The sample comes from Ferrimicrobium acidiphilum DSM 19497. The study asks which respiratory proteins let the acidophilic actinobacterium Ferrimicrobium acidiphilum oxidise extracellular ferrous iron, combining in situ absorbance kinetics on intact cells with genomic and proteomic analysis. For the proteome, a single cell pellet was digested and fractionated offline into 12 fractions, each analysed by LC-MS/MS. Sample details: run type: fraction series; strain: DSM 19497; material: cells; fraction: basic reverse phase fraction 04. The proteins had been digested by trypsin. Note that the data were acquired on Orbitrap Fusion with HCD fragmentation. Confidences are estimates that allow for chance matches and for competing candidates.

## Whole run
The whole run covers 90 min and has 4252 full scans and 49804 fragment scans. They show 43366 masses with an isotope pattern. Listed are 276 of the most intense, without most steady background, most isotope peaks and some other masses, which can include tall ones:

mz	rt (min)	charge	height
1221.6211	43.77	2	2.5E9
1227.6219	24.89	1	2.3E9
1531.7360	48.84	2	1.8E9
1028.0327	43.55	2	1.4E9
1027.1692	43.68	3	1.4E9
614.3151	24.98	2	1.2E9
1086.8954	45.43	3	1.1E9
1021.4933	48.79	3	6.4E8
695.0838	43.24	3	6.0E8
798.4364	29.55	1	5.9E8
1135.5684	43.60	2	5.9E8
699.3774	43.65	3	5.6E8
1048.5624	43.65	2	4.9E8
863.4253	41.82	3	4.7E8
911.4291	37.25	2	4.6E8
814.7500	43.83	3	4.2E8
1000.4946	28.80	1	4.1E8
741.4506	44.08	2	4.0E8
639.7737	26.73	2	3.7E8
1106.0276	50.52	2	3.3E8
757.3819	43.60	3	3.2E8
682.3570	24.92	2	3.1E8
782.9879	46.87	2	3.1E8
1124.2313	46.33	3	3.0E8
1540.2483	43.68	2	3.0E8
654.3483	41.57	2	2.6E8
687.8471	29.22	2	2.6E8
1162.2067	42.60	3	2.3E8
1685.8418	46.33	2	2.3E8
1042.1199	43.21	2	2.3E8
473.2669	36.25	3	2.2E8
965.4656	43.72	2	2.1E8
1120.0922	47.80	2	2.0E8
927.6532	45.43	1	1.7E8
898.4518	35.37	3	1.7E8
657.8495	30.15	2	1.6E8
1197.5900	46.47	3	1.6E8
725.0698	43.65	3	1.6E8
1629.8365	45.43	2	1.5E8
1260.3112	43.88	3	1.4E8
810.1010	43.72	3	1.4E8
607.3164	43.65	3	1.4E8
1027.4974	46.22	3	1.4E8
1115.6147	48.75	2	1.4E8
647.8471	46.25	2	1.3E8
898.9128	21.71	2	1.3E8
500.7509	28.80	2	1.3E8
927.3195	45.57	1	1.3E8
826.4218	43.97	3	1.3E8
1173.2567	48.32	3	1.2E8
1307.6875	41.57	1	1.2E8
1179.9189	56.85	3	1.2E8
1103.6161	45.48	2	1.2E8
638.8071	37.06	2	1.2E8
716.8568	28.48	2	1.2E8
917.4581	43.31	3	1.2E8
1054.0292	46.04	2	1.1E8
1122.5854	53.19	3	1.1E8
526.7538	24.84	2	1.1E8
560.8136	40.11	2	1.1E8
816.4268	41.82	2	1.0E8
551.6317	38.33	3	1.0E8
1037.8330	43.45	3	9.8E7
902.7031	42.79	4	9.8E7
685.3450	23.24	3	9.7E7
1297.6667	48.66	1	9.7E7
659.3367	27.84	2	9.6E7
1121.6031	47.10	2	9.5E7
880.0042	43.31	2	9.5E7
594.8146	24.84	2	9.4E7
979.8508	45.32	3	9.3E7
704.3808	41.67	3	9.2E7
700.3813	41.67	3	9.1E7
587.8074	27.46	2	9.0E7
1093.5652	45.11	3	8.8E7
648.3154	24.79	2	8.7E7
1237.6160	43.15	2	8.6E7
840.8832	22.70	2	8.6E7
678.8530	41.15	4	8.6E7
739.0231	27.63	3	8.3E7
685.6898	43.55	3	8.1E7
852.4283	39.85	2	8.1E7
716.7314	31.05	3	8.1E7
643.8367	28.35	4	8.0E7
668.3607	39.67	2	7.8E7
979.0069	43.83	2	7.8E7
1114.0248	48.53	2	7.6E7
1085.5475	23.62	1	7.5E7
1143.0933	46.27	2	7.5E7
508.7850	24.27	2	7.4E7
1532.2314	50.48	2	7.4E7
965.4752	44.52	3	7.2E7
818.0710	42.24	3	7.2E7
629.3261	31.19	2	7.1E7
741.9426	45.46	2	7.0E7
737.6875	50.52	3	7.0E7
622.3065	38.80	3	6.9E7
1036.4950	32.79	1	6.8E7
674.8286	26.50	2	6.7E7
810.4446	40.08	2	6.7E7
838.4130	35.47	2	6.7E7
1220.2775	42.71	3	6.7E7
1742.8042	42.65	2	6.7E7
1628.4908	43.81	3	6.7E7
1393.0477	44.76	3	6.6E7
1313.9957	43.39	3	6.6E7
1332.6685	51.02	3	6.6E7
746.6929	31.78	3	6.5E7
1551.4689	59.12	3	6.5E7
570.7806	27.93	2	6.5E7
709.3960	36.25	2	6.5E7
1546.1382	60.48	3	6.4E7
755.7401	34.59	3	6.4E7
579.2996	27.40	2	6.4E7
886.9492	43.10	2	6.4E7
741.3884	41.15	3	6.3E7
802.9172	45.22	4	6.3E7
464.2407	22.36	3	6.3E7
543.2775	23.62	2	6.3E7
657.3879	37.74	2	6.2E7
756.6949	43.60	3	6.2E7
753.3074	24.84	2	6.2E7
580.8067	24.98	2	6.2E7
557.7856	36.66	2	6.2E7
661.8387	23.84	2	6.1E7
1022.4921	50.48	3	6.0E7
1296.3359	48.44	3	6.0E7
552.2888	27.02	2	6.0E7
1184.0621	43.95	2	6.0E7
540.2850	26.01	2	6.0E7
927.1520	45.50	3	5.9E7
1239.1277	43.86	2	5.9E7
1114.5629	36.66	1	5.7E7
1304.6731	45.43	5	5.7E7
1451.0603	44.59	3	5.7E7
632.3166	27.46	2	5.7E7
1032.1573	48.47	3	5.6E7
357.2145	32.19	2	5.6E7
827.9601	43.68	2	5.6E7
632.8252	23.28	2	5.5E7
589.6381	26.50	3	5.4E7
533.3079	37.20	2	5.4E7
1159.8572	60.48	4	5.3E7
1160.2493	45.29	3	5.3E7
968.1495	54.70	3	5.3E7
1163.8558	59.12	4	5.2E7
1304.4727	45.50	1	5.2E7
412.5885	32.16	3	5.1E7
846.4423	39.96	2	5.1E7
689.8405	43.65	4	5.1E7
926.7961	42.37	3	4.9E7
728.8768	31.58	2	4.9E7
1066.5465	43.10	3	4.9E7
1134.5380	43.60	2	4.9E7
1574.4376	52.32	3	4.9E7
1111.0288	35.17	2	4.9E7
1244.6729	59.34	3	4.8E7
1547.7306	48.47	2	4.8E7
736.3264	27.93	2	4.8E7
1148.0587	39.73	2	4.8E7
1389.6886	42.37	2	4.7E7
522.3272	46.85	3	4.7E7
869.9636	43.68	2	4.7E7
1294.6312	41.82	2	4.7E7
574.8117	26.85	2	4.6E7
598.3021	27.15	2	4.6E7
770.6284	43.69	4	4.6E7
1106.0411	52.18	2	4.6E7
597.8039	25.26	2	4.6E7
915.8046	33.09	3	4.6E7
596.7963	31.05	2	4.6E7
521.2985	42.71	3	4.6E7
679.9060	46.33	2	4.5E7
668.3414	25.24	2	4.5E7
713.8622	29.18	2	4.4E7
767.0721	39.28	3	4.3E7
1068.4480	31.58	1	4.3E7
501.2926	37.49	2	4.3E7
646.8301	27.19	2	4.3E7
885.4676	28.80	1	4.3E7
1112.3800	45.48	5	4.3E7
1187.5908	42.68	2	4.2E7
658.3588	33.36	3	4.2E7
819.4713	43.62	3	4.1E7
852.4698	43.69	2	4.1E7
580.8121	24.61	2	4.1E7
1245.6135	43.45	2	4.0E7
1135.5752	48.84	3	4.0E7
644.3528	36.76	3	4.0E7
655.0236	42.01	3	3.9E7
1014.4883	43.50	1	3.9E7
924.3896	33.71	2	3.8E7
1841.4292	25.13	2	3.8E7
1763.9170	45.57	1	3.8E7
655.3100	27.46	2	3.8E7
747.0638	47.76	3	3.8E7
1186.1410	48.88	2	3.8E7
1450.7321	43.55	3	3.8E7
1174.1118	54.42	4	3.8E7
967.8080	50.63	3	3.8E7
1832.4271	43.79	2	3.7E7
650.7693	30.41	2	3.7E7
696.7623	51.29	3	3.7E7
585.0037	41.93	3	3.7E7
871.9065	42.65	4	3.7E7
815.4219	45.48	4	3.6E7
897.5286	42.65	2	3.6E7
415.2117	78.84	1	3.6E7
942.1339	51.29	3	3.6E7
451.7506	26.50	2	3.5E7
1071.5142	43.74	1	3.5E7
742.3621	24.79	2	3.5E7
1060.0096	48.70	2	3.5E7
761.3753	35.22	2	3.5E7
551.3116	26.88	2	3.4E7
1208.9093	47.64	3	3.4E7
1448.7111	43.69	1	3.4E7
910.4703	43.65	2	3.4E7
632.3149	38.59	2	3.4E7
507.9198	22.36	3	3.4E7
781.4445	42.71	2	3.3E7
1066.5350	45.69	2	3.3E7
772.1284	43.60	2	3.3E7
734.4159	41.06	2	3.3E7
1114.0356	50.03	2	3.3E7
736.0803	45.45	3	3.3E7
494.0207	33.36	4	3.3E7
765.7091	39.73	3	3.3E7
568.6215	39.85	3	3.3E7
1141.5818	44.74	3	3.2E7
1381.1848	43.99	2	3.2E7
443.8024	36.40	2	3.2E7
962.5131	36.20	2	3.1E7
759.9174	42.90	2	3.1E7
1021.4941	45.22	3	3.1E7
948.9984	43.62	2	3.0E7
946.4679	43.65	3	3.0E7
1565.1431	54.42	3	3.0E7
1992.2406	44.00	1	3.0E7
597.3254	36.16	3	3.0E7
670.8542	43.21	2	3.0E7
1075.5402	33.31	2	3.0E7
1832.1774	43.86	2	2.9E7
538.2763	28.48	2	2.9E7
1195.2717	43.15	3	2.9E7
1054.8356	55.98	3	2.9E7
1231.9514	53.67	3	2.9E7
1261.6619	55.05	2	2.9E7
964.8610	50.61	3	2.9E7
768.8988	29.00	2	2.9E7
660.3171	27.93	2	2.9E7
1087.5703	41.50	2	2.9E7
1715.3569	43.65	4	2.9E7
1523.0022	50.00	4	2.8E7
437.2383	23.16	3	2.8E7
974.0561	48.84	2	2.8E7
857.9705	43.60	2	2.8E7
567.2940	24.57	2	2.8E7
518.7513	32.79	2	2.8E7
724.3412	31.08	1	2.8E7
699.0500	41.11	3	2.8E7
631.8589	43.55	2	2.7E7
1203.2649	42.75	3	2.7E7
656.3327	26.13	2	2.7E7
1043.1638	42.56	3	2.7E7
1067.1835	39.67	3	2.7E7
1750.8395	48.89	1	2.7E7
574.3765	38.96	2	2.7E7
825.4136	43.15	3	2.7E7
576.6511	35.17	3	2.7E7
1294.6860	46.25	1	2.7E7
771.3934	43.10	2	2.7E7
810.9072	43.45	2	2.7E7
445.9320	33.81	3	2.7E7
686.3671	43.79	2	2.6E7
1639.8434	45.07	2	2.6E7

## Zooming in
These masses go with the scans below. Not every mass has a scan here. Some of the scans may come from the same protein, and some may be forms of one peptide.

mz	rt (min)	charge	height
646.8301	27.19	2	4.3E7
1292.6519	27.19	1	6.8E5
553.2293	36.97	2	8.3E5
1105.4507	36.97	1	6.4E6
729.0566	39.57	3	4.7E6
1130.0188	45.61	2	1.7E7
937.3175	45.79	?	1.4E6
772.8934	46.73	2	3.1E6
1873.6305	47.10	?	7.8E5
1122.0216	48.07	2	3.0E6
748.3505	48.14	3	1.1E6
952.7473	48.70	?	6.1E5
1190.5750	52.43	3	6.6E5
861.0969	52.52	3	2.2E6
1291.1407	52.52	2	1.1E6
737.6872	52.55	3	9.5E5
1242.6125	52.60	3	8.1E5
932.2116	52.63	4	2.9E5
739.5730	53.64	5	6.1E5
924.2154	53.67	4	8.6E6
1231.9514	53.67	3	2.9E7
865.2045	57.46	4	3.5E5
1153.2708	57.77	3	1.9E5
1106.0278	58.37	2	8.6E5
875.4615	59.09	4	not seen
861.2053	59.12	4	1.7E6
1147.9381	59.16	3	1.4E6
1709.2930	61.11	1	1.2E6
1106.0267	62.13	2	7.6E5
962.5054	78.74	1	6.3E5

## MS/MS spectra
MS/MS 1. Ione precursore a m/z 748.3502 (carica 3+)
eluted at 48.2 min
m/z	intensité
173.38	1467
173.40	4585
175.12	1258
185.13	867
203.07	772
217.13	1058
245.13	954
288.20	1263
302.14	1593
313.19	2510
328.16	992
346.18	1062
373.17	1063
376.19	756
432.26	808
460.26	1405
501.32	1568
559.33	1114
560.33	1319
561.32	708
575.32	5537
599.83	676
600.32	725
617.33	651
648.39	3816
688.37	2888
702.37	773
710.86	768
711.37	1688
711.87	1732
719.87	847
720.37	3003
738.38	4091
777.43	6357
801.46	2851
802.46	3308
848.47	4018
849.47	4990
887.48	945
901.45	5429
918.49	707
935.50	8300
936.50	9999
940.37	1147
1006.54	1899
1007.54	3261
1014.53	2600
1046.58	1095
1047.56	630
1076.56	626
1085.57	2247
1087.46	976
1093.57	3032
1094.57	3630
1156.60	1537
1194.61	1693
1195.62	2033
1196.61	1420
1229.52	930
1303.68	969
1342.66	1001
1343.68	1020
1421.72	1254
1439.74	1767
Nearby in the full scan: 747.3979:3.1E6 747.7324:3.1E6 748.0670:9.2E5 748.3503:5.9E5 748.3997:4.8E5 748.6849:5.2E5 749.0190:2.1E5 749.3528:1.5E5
What it could be:
1. SDVAMYDSAFAALYYPW[Dioxidation]IK (0.85)
Labelled peaks: 575.32: y4; 738.38: y5; 901.45: y6; 1014.53: y7; 1085.57: y8; 1156.60: y9; 1303.68: y10; 203.07: b2; 302.14: b3; 373.17: b4; 940.37: b9; 1229.52: b12; 460.26: y3-H2O

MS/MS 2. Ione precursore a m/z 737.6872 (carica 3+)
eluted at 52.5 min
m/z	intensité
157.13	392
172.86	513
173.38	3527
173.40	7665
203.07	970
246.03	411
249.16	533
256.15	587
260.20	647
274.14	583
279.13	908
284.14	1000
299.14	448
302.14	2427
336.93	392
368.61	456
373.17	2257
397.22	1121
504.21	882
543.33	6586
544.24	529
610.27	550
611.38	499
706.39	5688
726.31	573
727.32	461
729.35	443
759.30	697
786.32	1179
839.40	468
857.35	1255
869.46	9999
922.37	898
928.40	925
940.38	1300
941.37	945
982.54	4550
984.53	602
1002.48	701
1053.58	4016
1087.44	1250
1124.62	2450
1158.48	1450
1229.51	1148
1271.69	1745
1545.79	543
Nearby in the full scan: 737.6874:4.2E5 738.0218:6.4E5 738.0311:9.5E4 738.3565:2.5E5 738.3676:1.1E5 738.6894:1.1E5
Against scan 1, the neutral mass is about 31.99 Da lighter. Shared peaks include that scan's b2, b3, b4, b9 and b12. Moved by the same mass: that scan's y4 to 543.33, y5 to 706.39, y6 to 869.46, y7 to 982.54, y8 to 1053.58.
What it could be:
1. SDVAMYDSAFAALYYPWIK (0.99)
Labelled peaks: 260.20: y2; 543.33: y4; 706.39: y5; 869.46: y6; 982.54: y7; 1053.58: y8; 1124.62: y9; 1271.69: y10; 203.07: b2; 302.14: b3; 373.17: b4; 504.21: b5; 940.38: b9; 1087.44: b10; 1158.48: b11; 1229.51: b12; 922.37: b9-H2O; 274.14: a3; 256.15: internal PW-CO; 284.14: internal PW; 397.22: internal PWI; 610.27: internal YYPW

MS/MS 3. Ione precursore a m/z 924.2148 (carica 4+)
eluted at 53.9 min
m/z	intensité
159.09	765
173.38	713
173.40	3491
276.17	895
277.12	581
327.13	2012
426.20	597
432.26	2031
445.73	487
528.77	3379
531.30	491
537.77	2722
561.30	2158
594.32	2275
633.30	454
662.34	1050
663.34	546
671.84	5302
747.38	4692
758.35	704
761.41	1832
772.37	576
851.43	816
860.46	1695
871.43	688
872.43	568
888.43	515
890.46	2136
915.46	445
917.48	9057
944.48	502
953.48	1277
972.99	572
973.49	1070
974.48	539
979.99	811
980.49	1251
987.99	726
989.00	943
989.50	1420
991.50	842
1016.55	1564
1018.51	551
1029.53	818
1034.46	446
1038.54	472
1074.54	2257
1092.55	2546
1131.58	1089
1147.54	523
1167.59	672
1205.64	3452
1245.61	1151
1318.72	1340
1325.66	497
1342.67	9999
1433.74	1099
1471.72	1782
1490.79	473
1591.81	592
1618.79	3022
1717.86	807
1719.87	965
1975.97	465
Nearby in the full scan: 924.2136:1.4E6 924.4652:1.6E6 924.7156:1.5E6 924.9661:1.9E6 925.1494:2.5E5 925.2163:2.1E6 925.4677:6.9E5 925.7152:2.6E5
What it could be:
1. RLFNMVETTILDGTQWAVFEPNDVGLWEGVTR (0.99)
Labelled peaks: 276.17: y2; 432.26: y4; 561.30: y5; 747.38: y6; 860.46: y7; 917.48: y8; 1016.55: y9; 1131.58: y10; 1245.61: y11; 1342.67: y12; 671.84: y12²⁺; 1471.72: y13; 1618.79: y14; 1717.86: y15; 987.99: y17²⁺; 531.30: b4; 662.34: b5; 761.41: b6; 890.46: b7; 445.73: b7²⁺; 991.50: b8; 1092.55: b9; 1205.64: b10; 1318.72: b11; 1433.74: b12; 1591.81: b14; 1719.87: b15; 953.48: b16²⁺; 989.00: b17²⁺; 1038.54: b18²⁺; 1325.66: y12-NH3; 663.34: y12-NH3²⁺; 973.49: b8-H2O; 974.48: b8-NH3; 1074.54: b9-H2O; 537.77: b9-H2O²⁺; 594.32: b10-H2O²⁺; 851.43: b15-H2O²⁺; 944.48: b16-H2O²⁺; 979.99: b17-H2O²⁺; 980.49: b17-NH3²⁺; 1029.53: b18-H2O²⁺; 1167.59: b20-H2O²⁺; 277.12: internal FE; 327.13: internal PND; 426.20: internal PNDV; 159.09: immonium W; 989.50: b17²⁺ 13C

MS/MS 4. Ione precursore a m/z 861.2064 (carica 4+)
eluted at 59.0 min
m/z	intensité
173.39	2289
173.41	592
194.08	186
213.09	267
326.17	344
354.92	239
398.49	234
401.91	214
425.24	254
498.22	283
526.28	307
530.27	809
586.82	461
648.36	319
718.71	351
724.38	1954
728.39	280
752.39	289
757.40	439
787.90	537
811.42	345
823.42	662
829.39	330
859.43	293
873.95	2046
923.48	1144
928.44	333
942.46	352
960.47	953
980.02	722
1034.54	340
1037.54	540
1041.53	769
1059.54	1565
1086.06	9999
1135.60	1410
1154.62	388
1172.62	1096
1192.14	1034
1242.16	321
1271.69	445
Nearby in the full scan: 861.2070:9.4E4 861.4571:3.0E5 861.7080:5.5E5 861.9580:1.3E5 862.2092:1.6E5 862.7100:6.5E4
What it could be:
1. LSIADEVTMVIVPDLVTAATRPDGTIDLAMWK (0.90)
Labelled peaks: 648.36: y5; 1034.54: y9; 752.39: y13²⁺; 787.90: y14²⁺; 823.42: y15²⁺; 873.95: y16²⁺; 923.48: y17²⁺; 980.02: y18²⁺; 1037.54: y19²⁺; 1086.06: y20²⁺; 724.38: y20³⁺; 1135.60: y21²⁺; 757.40: y21³⁺; 1192.14: y22²⁺; 728.39: b7; 960.47: b9; 1059.54: b10; 1172.62: b11; 1271.69: b12; 811.42: b8-H2O; 942.46: b9-H2O; 1041.53: b10-H2O; 1154.62: b11-H2O; 213.09: internal PD; 326.17: internal PDL; 425.24: internal IVPD; 526.28: internal PDLVT

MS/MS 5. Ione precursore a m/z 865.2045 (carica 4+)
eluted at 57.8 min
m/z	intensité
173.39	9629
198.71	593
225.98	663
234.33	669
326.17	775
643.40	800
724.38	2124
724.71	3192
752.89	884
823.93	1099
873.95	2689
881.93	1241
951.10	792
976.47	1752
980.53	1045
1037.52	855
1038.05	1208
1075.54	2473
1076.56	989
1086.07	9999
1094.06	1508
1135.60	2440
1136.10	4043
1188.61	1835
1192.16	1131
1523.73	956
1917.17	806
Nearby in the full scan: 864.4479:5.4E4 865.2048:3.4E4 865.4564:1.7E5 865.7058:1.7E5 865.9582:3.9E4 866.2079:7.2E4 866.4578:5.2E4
Against scan 4, this peptide measures about 15.99 Da heavier. Recurring here: scan 4's y16²⁺, y19²⁺, y20²⁺, y20³⁺, y21²⁺ and y22²⁺. Moved by the same mass: that scan's b9 to 976.47, b10 to 1075.54, b11 to 1188.61.
What it could be:
1. LSIADEVTM[Oxidation]VIVPDLVTAATRPDGTIDLAMWK (0.60)
Labelled peaks: 873.95: y16²⁺; 1037.52: y19²⁺; 1086.07: y20²⁺; 724.38: y20³⁺; 1135.60: y21²⁺; 1192.16: y22²⁺; 976.47: b9; 1075.54: b10; 1188.61: b11; 326.17: internal PDL; 724.71: y20³⁺ 13C; 1136.10: y21²⁺ 13C

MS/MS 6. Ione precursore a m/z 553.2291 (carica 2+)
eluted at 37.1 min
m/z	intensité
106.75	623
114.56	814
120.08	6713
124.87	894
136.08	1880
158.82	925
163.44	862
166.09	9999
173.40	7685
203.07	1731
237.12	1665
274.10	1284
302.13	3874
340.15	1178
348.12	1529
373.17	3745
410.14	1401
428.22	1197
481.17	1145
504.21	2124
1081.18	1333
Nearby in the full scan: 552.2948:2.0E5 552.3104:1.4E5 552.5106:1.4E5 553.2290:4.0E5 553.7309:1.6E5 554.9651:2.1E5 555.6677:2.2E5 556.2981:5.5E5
Against scan 2, this peptide measures about 1105.60 Da lighter. Recurring here: that scan's b2, b3, b4 and b5.
What it could be:
1. SDVAMYDSAF (0.99)
Labelled peaks: 166.09: y1; 237.12: y2; 203.07: b2; 302.13: b3; 373.17: b4; 504.21: b5; 274.10: internal DSA; 410.14: internal MYD; 481.17: internal AMYD; 120.08: immonium F; 136.08: immonium Y

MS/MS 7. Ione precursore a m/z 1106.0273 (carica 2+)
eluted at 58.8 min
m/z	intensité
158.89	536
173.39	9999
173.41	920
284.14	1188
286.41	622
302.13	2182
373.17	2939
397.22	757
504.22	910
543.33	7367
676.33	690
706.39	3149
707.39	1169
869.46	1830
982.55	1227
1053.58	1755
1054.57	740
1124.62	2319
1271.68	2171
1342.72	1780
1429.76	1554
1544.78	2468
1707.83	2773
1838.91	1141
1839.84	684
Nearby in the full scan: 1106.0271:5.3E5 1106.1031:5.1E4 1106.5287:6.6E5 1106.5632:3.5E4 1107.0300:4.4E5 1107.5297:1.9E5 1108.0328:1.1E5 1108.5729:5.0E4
Same neutral mass as scan 2, at another charge, but 6 min later. Shared peaks include scan 2's b5, y4, y5, y6, y7, y8, y9 and y10.
What it could be:
1. SDVAMYDSAFAALYYPWIK (0.99)
Labelled peaks: 543.33: y4; 706.39: y5; 869.46: y6; 982.55: y7; 1053.58: y8; 1124.62: y9; 1271.68: y10; 1342.72: y11; 1429.76: y12; 1544.78: y13; 1707.83: y14; 1838.91: y15; 302.13: b3; 373.17: b4; 504.22: b5; 284.14: internal PW; 397.22: internal PWI

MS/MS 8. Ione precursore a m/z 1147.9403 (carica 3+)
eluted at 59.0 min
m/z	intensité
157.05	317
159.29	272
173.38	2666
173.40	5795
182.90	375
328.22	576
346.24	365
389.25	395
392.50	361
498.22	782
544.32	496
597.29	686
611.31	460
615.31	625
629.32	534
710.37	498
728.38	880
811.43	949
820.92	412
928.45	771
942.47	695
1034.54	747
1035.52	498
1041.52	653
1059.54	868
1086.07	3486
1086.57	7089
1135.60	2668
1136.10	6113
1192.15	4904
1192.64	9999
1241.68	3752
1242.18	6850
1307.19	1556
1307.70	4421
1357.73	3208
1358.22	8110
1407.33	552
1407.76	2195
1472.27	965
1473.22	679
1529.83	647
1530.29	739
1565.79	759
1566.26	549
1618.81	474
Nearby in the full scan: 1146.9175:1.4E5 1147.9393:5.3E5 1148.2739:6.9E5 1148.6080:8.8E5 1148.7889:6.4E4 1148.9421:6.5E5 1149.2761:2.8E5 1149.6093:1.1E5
Same neutral mass as scan 4, in a different charge state and at about the same time. The peaks in common include scan 4's b7, b10, y9, y20²⁺, y21²⁺ and y22²⁺.
What it could be:
1. LSIADEVTMVIVPDLVTAATRPDGTIDLAMWK (0.90)
Labelled peaks: 1034.54: y9; 1086.07: y20²⁺; 1135.60: y21²⁺; 1192.15: y22²⁺; 1241.68: y23²⁺; 1307.19: y24²⁺; 1357.73: y25²⁺; 629.32: b6; 728.38: b7; 1059.54: b10; 615.31: y11-NH3²⁺; 611.31: b6-H2O; 710.37: b7-H2O; 811.43: b8-H2O; 942.47: b9-H2O; 1041.52: b10-H2O; 1086.57: y20²⁺ 13C; 1136.10: y21²⁺ 13C; 1192.64: y22²⁺ 13C; 1242.18: y23²⁺ 13C; 1307.70: y24²⁺ 13C; 1358.22: y25²⁺ 13C

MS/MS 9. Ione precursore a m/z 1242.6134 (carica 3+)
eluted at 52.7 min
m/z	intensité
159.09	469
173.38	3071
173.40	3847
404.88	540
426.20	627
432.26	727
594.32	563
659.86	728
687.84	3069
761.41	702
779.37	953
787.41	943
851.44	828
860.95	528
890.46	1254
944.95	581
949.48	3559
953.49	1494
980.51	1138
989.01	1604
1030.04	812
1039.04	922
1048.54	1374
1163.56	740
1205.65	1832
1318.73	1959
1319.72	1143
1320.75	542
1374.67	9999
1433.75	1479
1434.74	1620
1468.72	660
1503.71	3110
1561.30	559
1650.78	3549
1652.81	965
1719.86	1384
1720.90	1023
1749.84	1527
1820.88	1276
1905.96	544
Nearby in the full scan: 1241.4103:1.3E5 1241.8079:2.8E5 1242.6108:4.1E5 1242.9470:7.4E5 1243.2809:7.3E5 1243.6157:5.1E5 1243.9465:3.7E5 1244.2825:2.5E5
Relative to scan 3, this peptide measures about 31.99 Da heavier. Shared peaks include that scan's b7, b10, b11, b12, b15, b16²⁺, b17²⁺ and y4. Moved by the same mass: that scan's y6 to 779.37, y8 to 949.48, y9 to 1048.54, y10 to 1163.56, y12 to 1374.67.
What it could be:
1. RLFNMVETTILDGTQWAVFEPNDVGLW[Dioxidation]EGVTR (0.85)
Labelled peaks: 432.26: y4; 779.37: y6; 949.48: y8; 1048.54: y9; 1163.56: y10; 1374.67: y12; 687.84: y12²⁺; 1503.71: y13; 1650.78: y14; 1749.84: y15; 1820.88: y16; 761.41: b6; 890.46: b7; 1205.65: b10; 1318.73: b11; 659.86: b11²⁺; 1433.75: b12; 1719.86: b15; 1905.96: b16; 953.49: b16²⁺; 989.01: b17²⁺; 594.32: b10-H2O²⁺; 787.41: b14-H2O²⁺; 851.44: b15-H2O²⁺; 944.95: b16-NH3²⁺; 159.09: immonium W

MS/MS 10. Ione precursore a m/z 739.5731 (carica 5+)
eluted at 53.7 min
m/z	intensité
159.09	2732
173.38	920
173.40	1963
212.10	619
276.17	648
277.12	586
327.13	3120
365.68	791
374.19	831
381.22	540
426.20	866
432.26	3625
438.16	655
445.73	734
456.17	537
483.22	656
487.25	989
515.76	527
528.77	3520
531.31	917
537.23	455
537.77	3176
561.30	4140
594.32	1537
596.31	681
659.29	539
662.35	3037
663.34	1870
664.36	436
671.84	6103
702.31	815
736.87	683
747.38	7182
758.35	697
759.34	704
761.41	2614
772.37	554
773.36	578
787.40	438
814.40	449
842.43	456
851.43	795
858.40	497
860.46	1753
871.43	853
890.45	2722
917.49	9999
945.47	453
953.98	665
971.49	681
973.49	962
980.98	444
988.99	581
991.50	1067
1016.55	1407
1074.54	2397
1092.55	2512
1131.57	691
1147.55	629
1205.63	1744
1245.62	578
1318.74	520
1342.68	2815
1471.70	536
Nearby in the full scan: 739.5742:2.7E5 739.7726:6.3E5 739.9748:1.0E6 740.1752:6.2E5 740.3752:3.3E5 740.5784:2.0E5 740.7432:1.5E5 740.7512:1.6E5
The same neutral mass as scan 3, at another charge and at about the same time. Shared peaks include that scan's y7, y8, y9, y10, y11, y12, y12²⁺ and y13.
What it could be:
1. RLFNMVETTILDGTQWAVFEPNDVGLWEGVTR (0.99)
Labelled peaks: 276.17: y2; 432.26: y4; 561.30: y5; 747.38: y6; 374.19: y6²⁺; 860.46: y7; 917.49: y8; 1016.55: y9; 1131.57: y10; 1245.62: y11; 1342.68: y12; 671.84: y12²⁺; 1471.70: y13; 531.31: b4; 662.35: b5; 761.41: b6; 381.22: b6²⁺; 890.45: b7; 445.73: b7²⁺; 991.50: b8; 1092.55: b9; 1205.63: b10; 1318.74: b11; 988.99: b17²⁺; 365.68: y6-NH3²⁺; 663.34: y12-NH3²⁺; 973.49: b8-H2O; 487.25: b8-H2O²⁺; 1074.54: b9-H2O; 537.77: b9-H2O²⁺; 594.32: b10-H2O²⁺; 736.87: b13-H2O²⁺; 787.40: b14-H2O²⁺; 851.43: b15-H2O²⁺; 212.10: internal PN; 277.12: internal FE; 327.13: internal PND; 426.20: internal PNDV; 456.17: internal EPND; 483.22: internal PNDVG; 596.31: internal PNDVGL; 159.09: immonium W

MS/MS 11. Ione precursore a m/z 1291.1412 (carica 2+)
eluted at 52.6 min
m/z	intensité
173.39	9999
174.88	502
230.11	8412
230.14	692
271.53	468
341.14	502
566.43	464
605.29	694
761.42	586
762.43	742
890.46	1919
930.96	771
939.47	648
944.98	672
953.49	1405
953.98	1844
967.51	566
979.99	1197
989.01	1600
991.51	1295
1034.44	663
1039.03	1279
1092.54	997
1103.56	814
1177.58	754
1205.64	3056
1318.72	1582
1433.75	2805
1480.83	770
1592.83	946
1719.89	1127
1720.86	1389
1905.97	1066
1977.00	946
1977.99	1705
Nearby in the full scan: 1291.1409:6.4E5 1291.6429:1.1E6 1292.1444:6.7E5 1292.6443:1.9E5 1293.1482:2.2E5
Compared with scan 10, the neutral mass is about 1112.56 Da lighter. Shared peaks include that scan's b6, b7, b8, b10, b11 and b17²⁺. Moved by the same mass: that scan's y12 to 230.11 (y2 here).
What it could be:
1. RLFNMVETTILDGTQWAVFEPN (0.99)
Labelled peaks: 230.11: y2; 605.29: y5; 761.42: b6; 890.46: b7; 991.51: b8; 1205.64: b10; 1318.72: b11; 1433.75: b12; 1719.89: b15; 1905.97: b16; 953.49: b16²⁺; 1977.00: b17; 989.01: b17²⁺; 341.14: y3-H2O; 944.98: b16-NH3²⁺; 979.99: b17-H2O²⁺; 1103.56: b19-NH3²⁺; 953.98: b16²⁺ 13C; 1977.99: b17 13C

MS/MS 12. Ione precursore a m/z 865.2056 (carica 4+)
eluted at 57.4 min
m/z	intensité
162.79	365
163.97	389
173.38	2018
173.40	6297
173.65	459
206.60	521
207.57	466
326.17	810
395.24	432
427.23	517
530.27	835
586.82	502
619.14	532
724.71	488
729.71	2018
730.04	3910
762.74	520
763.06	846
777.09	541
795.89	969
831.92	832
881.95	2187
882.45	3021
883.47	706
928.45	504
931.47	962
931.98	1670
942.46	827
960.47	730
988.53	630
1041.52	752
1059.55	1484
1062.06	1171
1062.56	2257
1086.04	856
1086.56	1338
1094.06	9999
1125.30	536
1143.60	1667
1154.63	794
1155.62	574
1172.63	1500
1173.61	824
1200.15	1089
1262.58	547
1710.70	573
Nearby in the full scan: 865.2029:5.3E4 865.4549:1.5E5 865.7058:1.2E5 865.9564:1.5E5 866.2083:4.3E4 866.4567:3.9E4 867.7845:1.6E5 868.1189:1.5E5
Against scan 8, this peptide measures about 15.99 Da heavier. Recurring here: scan 8's b10. Moved by the same mass, divided by the ion's charge: scan 8's y20²⁺ to 1094.06, y21²⁺ to 1143.60, y22²⁺ to 1200.15.
What it could be:
1. LSIADEVTMVIVPDLVTAATRPDGTIDLAM[Oxidation]WK (0.80)
2. LSIADEVTMVIVPDLVTAATRPDGTIDLAMW[Oxidation]K (0.10)
Labelled peaks (first sequence): 795.89: y14²⁺; 881.95: y16²⁺; 931.47: y17²⁺; 1094.06: y20²⁺; 729.71: y20³⁺; 1143.60: y21²⁺; 762.74: y21³⁺; 1200.15: y22²⁺; 1086.56: y30³⁺; 960.47: b9; 1059.55: b10; 1172.63: b11; 1062.06: y20-CH4SO²⁺; 942.46: b9-H2O; 1041.52: b10-H2O; 1154.63: b11-H2O; 326.17: internal PDL; 730.04: y20³⁺ 13C; 882.45: y16²⁺ 13C; 931.98: y17²⁺ 13C; 1062.56: y20-CH4SO²⁺ 13C

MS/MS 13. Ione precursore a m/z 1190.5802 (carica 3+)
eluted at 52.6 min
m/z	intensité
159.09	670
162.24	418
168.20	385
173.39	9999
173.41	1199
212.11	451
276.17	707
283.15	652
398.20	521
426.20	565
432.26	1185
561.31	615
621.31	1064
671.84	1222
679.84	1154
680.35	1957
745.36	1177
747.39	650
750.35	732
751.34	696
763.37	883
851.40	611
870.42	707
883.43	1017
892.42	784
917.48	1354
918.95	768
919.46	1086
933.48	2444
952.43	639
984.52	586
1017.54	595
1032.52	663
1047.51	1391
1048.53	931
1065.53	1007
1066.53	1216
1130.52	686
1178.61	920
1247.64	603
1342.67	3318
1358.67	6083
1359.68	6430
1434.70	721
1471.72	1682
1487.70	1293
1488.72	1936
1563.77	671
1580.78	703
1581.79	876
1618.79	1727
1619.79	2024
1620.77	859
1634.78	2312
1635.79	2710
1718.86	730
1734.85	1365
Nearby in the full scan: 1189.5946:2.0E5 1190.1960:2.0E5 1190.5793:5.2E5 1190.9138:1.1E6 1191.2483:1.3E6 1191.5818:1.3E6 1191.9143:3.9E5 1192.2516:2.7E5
What it could be:
1. LFNM[Oxidation]VETTILDGTQWAVFEPNDVGLW[Oxidation]EGVTR (0.40)
Labelled peaks: 276.17: y2; 432.26: y4; 561.31: y5; 763.37: y6; 933.48: y8; 1358.67: y12; 679.84: y12²⁺; 1487.70: y13; 1634.78: y14; 621.31: b5; 750.35: b6; 851.40: b7; 952.43: b8; 1065.53: b9; 1178.61: b10; 745.36: y6-H2O; 1047.51: b9-H2O; 1434.70: b13-NH3; 426.20: internal PNDV; 159.09: immonium W; 1066.53: b9 13C; 1359.68: y12 13C; 1488.72: y13 13C; 1635.79: y14 13C

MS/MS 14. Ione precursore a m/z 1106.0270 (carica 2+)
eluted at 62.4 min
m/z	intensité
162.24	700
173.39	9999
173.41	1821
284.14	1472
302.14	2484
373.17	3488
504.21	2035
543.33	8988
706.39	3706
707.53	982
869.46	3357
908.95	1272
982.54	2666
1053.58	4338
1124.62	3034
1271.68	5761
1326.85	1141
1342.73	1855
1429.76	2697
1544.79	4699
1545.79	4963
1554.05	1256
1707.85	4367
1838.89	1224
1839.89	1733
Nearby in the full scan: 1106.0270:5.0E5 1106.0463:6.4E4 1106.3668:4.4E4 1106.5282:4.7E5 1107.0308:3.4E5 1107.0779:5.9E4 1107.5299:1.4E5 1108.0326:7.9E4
Same neutral mass as scan 2, at another charge, but 10 min later. The peaks in common include scan 2's b5, y4, y5, y6, y7, y8, y9 and y10.
What it could be:
1. SDVAMYDSAFAALYYPWIK (0.99)
Labelled peaks: 543.33: y4; 706.39: y5; 869.46: y6; 982.54: y7; 1053.58: y8; 1124.62: y9; 1271.68: y10; 1342.73: y11; 1429.76: y12; 1544.79: y13; 1707.85: y14; 1838.89: y15; 302.14: b3; 373.17: b4; 504.21: b5; 284.14: internal PW; 1545.79: y13 13C; 1839.89: y15 13C

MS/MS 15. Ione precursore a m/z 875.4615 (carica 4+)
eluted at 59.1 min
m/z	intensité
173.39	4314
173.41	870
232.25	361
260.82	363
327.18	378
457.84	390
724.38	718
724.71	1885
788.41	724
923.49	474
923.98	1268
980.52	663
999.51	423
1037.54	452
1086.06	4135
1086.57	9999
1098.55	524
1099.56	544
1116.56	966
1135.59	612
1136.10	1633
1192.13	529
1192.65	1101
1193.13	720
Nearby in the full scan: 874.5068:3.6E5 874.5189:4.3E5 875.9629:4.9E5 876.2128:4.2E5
Compared with scan 8, the neutral mass is about 57.02 Da heavier. The peaks in common include scan 8's y20²⁺, y21²⁺ and y22²⁺. Shifted by that mass: scan 8's b10 to 1116.56 (b11 here).
What it could be:
1. GLSIADEVTMVIVPDLVTAATRPDGTIDLAMWK (0.60)
Labelled peaks: 923.49: y17²⁺; 1037.54: y19²⁺; 1086.06: y20²⁺; 724.38: y20³⁺; 1135.59: y21²⁺; 1192.13: y22²⁺; 1116.56: b11; 1098.55: b11-H2O; 1086.57: y20²⁺ 13C; 1099.56: b11-H2O 13C; 1136.10: y21²⁺ 13C

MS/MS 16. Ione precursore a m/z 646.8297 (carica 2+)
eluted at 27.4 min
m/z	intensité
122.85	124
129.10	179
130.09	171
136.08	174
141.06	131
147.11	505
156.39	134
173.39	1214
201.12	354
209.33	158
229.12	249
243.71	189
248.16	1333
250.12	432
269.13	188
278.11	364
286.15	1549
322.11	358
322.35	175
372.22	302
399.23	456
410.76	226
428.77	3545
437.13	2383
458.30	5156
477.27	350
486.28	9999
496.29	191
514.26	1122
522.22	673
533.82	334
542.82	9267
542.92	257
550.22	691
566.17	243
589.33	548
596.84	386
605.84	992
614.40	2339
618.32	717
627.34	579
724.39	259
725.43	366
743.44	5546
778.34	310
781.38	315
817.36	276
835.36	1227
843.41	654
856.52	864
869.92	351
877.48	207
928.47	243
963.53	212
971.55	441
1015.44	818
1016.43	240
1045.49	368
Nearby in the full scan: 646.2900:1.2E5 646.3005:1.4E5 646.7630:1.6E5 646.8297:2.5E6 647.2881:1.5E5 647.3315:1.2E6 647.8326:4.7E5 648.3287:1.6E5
What it could be:
1. GC[Trioxidation]LDIERPITK (0.90)
Labelled peaks: 147.11: y1; 248.16: y2; 458.30: y4; 614.40: y5; 743.44: y6; 372.22: y6²⁺; 856.52: y7; 428.77: y7²⁺; 971.55: y8; 486.28: y8²⁺; 542.82: y9²⁺; 618.32: y10²⁺; 322.11: b3; 437.13: b4; 550.22: b5; 835.36: b7; 1045.49: b9; 129.10: y1-H2O; 130.09: y1-NH3; 725.43: y6-H2O; 477.27: y8-H2O²⁺; 533.82: y9-H2O²⁺; 522.22: a5; 201.12: internal LD-CO; 229.12: internal LD; 286.15: internal ER; 399.23: internal IER; 496.29: internal IERP; 514.26: internal DIER

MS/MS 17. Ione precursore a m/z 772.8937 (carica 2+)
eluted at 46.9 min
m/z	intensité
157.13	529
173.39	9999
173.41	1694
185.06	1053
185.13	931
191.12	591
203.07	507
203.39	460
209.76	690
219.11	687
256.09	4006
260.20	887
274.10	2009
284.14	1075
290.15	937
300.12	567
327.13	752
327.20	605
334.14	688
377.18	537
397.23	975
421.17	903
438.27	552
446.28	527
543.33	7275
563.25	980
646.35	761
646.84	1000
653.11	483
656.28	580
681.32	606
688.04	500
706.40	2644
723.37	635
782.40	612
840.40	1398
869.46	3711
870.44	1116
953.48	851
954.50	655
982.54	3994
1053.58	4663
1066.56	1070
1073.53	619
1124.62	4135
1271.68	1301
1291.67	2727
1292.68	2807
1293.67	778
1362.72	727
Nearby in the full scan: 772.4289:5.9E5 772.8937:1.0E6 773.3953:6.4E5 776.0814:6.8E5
Against scan 14, the neutral mass is about 666.27 Da lighter. The peaks in common include scan 14's y4, y5, y6, y7, y8, y9 and y10.
What it could be:
1. DSAFAALYYPWIK (0.99)
Labelled peaks: 260.20: y2; 446.28: y3; 543.33: y4; 706.40: y5; 869.46: y6; 982.54: y7; 1053.58: y8; 1124.62: y9; 1271.68: y10; 203.07: b2; 274.10: b3; 421.17: b4; 563.25: b6; 185.06: b2-H2O; 256.09: b3-H2O; 157.13: internal AL-CO; 185.13: internal AL; 191.12: internal AF-CO; 219.11: internal AF; 284.14: internal PW; 290.15: internal AFA; 377.18: internal SAFA; 397.23: internal PWI

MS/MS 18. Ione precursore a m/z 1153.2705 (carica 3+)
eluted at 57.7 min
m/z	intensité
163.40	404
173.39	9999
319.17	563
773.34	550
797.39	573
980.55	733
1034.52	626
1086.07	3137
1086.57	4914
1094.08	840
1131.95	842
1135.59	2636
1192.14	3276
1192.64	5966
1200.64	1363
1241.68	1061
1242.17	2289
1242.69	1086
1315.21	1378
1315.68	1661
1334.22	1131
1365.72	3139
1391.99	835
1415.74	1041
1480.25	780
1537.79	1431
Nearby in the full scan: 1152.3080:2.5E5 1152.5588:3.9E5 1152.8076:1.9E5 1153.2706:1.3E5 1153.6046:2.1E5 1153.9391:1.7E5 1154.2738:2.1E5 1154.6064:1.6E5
Relative to scan 8, the neutral mass is about 15.99 Da heavier. Recurring here: scan 8's y20²⁺, y21²⁺, y22²⁺ and y23²⁺. Moved by the same mass, divided by the ion's charge: scan 8's y24²⁺ to 1315.21, y25²⁺ to 1365.72.
What it could be:
1. LSIADEVTM[Oxidation]VIVPDLVTAATRPDGTIDLAMWK (0.60)
Labelled peaks: 1034.52: y9; 1086.07: y20²⁺; 1135.59: y21²⁺; 1192.14: y22²⁺; 1241.68: y23²⁺; 1315.21: y24²⁺; 1365.72: y25²⁺; 1086.57: y30³⁺; 1192.64: y22²⁺ 13C

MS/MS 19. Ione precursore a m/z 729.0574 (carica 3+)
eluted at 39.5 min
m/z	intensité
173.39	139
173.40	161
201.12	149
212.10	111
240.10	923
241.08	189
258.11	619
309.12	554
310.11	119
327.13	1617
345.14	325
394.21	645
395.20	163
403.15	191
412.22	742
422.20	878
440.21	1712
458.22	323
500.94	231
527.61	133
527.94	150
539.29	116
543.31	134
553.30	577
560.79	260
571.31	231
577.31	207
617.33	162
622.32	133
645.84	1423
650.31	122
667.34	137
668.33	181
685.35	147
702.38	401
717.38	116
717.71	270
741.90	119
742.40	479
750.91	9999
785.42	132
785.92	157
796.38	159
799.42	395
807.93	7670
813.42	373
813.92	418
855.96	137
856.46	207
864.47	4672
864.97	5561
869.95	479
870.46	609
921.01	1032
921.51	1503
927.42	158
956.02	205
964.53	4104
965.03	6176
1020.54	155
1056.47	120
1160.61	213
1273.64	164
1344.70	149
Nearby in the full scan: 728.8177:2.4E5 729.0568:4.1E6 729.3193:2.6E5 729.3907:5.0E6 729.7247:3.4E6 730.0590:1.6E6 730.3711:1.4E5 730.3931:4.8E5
What it could be:
1. EQSLLNPIGINC[Carbamidomethyl]IRPFGTR (0.99)
Labelled peaks: 577.31: y5; 560.79: y9²⁺; 617.33: y10²⁺; 645.84: y11²⁺; 702.38: y12²⁺; 750.91: y13²⁺; 807.93: y14²⁺; 864.47: y15²⁺; 921.01: y16²⁺; 964.53: y17²⁺; 258.11: b2; 345.14: b3; 458.22: b4; 571.31: b5; 685.35: b6; 1273.64: y11-NH3; 741.90: y13-H2O²⁺; 742.40: y13-NH3²⁺; 799.42: y14-NH3²⁺; 855.96: y15-NH3²⁺; 956.02: y17-NH3²⁺; 240.10: b2-H2O; 241.08: b2-NH3; 327.13: b3-H2O; 440.21: b4-H2O; 553.30: b5-H2O; 667.34: b6-H2O; 668.33: b6-NH3; 543.31: a5; 201.12: internal SL; 212.10: internal NP; 856.46: y15-NH3²⁺ 13C; 864.97: y15²⁺ 13C; 921.51: y16²⁺ 13C; 965.03: y17²⁺ 13C

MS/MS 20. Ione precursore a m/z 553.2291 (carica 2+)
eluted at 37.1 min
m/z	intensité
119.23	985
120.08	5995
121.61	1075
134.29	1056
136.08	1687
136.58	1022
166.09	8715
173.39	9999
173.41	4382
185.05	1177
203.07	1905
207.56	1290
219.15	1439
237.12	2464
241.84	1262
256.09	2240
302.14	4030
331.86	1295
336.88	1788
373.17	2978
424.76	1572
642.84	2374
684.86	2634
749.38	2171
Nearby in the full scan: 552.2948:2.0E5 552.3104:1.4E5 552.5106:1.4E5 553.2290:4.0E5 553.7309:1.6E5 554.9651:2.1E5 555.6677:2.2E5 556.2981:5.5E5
The same precursor as scan 6 and at about the same time. Shared peaks include that scan's b2, b3, b4, y1 and y2.
What it could be:
1. SDVAMYDSAF (0.99)
Labelled peaks: 166.09: y1; 237.12: y2; 203.07: b2; 302.14: b3; 373.17: b4; 185.05: b2-H2O; 120.08: immonium F; 136.08: immonium Y

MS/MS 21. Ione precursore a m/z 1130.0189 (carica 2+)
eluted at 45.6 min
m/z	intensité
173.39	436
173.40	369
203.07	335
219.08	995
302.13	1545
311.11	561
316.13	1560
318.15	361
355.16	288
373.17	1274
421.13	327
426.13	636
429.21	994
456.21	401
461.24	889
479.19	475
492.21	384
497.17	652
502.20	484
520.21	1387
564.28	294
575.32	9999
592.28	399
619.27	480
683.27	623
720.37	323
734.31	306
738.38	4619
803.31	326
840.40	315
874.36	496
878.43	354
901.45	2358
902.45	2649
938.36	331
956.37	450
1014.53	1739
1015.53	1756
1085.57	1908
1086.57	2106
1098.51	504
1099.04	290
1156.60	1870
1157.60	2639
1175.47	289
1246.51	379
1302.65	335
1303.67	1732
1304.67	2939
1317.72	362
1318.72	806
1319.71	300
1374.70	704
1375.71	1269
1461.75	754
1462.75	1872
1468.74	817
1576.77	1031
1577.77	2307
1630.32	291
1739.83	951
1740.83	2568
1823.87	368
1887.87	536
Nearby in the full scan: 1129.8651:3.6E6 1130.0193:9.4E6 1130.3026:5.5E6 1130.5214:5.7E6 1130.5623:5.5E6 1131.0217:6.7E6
Relative to scan 1, the neutral mass is about 15.99 Da heavier. Shared peaks include that scan's b4, y4, y5, y6, y7, y8, y9 and y10. Shifted by that mass: scan 1's b9 to 956.37.
What it could be:
1. SDVAM[Oxidation]YDSAFAALYYPW[Dioxidation]IK (0.85)
Labelled peaks: 575.32: y4; 738.38: y5; 901.45: y6; 1014.53: y7; 1085.57: y8; 1156.60: y9; 1303.67: y10; 1374.70: y11; 1461.75: y12; 1576.77: y13; 1739.83: y14; 203.07: b2; 302.13: b3; 373.17: b4; 520.21: b5; 683.27: b6; 956.37: b9; 461.24: y3-NH3; 355.16: b4-H2O; 456.21: b5-CH4SO; 502.20: b5-H2O; 619.27: b6-CH4SO; 938.36: b9-H2O; 492.21: a5; 219.08: internal AM[Oxidation]; 311.11: internal M[Oxidation]Y; 316.13: internal PW[Dioxidation]; 318.15: internal VAM[Oxidation]; 426.13: internal M[Oxidation]YD; 429.21: internal PW[Dioxidation]I; 479.19: internal YPW[Dioxidation]; 497.17: internal AM[Oxidation]YD; 592.28: internal YPW[Dioxidation]I; 902.45: y6 13C; 1015.53: y7 13C; 1086.57: y8 13C; 1157.60: y9 13C

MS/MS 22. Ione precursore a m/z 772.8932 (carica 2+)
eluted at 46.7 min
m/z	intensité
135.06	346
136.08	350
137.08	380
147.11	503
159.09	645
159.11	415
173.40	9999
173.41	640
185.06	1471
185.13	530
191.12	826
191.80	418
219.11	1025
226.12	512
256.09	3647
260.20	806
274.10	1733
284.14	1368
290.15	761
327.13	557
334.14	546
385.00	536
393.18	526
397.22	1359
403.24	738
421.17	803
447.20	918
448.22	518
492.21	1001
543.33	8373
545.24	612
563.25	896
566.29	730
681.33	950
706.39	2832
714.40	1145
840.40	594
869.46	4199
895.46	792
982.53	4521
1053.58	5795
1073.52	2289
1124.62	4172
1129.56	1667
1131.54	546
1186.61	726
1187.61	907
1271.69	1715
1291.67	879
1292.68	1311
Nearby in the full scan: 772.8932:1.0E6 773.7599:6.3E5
Same precursor as scan 17 and at about the same time. The peaks in common include that scan's y2, y4, y5, y6, y7, y8, y9 and y10.
What it could be:
1. DSAFAALYYPWIK (0.99)
Labelled peaks: 147.11: y1; 260.20: y2; 543.33: y4; 706.39: y5; 869.46: y6; 982.53: y7; 1053.58: y8; 1124.62: y9; 1271.69: y10; 274.10: b3; 421.17: b4; 492.21: b5; 563.25: b6; 185.06: b2-H2O; 256.09: b3-H2O; 545.24: b6-H2O; 393.18: a4; 185.13: internal AL; 191.12: internal AF-CO; 219.11: internal AF; 284.14: internal PW; 290.15: internal AFA; 397.22: internal PWI; 447.20: internal YPW; 136.08: immonium Y; 159.09: immonium W

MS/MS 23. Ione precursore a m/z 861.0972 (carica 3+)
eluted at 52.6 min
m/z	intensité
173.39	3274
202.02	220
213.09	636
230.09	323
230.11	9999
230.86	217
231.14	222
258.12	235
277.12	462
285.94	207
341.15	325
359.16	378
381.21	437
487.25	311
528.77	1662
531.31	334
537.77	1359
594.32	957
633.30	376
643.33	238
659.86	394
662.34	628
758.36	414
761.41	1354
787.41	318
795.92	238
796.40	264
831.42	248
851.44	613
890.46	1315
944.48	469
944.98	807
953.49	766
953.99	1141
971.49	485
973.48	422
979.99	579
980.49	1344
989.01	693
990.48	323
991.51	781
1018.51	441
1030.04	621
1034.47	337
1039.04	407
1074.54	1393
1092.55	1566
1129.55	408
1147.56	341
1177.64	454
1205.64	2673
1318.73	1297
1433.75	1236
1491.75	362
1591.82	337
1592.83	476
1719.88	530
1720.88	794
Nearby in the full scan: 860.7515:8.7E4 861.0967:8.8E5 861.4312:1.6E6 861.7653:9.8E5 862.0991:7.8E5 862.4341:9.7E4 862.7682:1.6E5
Same neutral mass as scan 11, in a different charge state and at about the same time. Shared peaks include scan 11's b8, b10, b11, b12, b15, b16²⁺, b17²⁺ and y2.
What it could be:
1. RLFNMVETTILDGTQWAVFEPN (0.99)
Labelled peaks: 230.11: y2; 359.16: y3; 990.48: y8; 531.31: b4; 662.34: b5; 761.41: b6; 381.21: b6²⁺; 890.46: b7; 991.51: b8; 1092.55: b9; 1205.64: b10; 1318.73: b11; 659.86: b11²⁺; 1433.75: b12; 1591.82: b14; 796.40: b14²⁺; 1719.88: b15; 953.49: b16²⁺; 989.01: b17²⁺; 213.09: y2-NH3; 341.15: y3-H2O; 973.48: b8-H2O; 487.25: b8-H2O²⁺; 1074.54: b9-H2O; 537.77: b9-H2O²⁺; 594.32: b10-H2O²⁺; 787.41: b14-H2O²⁺; 851.44: b15-H2O²⁺; 944.48: b16-H2O²⁺; 944.98: b16-NH3²⁺; 979.99: b17-H2O²⁺; 980.49: b17-NH3²⁺; 1030.04: b18-NH3²⁺; 1177.64: a10; 258.12: internal WA; 277.12: internal FE; 953.99: b16²⁺ 13C; 1592.83: b14 13C; 1720.88: b15 13C

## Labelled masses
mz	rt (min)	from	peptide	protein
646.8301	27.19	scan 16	GC[Trioxidation]LDIERPITK	Phage tail sheath protein (A0A0D8FR14)
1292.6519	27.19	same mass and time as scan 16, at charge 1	GC[Trioxidation]LDIERPITK	Phage tail sheath protein (A0A0D8FR14)
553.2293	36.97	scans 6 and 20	SDVAMYDSAF	Phage tail sheath protein (A0A0D8FR14)
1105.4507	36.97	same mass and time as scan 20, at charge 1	SDVAMYDSAF	Phage tail sheath protein (A0A0D8FR14)
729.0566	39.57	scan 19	EQSLLNPIGINC[Carbamidomethyl]IRPFGTR	Phage tail sheath protein (A0A0D8FR14)
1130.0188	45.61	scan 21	SDVAM[Oxidation]YDSAFAALYYPW[Dioxidation]IK	Phage tail sheath protein (A0A0D8FR14)
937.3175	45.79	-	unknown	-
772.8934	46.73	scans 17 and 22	DSAFAALYYPWIK	Phage tail sheath protein (A0A0D8FR14)
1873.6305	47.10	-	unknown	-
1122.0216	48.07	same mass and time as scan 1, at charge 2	SDVAMYDSAFAALYYPW[Dioxidation]IK	Phage tail sheath protein (A0A0D8FR14)
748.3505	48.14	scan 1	SDVAMYDSAFAALYYPW[Dioxidation]IK	Phage tail sheath protein (A0A0D8FR14)
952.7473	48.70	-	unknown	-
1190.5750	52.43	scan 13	LFNM[Oxidation]VETTILDGTQWAVFEPNDVGLW[Oxidation]EGVTR (only a guess)	Phage tail sheath protein (A0A0D8FR14), if the peptide is right
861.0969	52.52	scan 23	RLFNMVETTILDGTQWAVFEPN	Phage tail sheath protein (A0A0D8FR14)
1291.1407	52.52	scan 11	RLFNMVETTILDGTQWAVFEPN	Phage tail sheath protein (A0A0D8FR14)
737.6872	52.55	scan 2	SDVAMYDSAFAALYYPWIK	Phage tail sheath protein (A0A0D8FR14)
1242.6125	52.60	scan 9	RLFNMVETTILDGTQWAVFEPNDVGLW[Dioxidation]EGVTR	Phage tail sheath protein (A0A0D8FR14)
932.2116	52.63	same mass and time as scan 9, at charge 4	RLFNMVETTILDGTQWAVFEPNDVGLW[Dioxidation]EGVTR	Phage tail sheath protein (A0A0D8FR14)
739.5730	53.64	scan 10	RLFNMVETTILDGTQWAVFEPNDVGLWEGVTR	Phage tail sheath protein (A0A0D8FR14)
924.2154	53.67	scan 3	RLFNMVETTILDGTQWAVFEPNDVGLWEGVTR	Phage tail sheath protein (A0A0D8FR14)
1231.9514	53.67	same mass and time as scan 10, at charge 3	RLFNMVETTILDGTQWAVFEPNDVGLWEGVTR	Phage tail sheath protein (A0A0D8FR14)
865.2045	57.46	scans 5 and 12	LSIADEVTMVIVPDLVTAATRPDGTIDLAM[Oxidation]WK (site uncertain)	Phage tail sheath protein (A0A0D8FR14)
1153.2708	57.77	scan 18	LSIADEVTM[Oxidation]VIVPDLVTAATRPDGTIDLAMWK (uncertain)	Phage tail sheath protein (A0A0D8FR14), if the peptide is right
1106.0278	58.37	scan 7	SDVAMYDSAFAALYYPWIK	Phage tail sheath protein (A0A0D8FR14)
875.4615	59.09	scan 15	GLSIADEVTMVIVPDLVTAATRPDGTIDLAMWK (uncertain)	Phage tail sheath protein (A0A0D8FR14), if the peptide is right
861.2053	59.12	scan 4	LSIADEVTMVIVPDLVTAATRPDGTIDLAMWK	Phage tail sheath protein (A0A0D8FR14)
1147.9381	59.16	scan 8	LSIADEVTMVIVPDLVTAATRPDGTIDLAMWK	Phage tail sheath protein (A0A0D8FR14)
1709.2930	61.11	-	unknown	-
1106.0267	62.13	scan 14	SDVAMYDSAFAALYYPWIK	Phage tail sheath protein (A0A0D8FR14)
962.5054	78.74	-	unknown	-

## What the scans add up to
- Scans 1, 2, 3, 4, 6, 7, 8, 9, 10, 11, 12, 14, 16, 17, 19, 20, 21, 22 and 23: 8 peptides of Phage tail sheath protein (FEAC_28460, A0A0D8FR14). These scans cover residues 237-268, 304-322, 367-377, 379-397 and 420-451 of its 521 residues. Scans 5, 13, 15 and 18 may belong here too.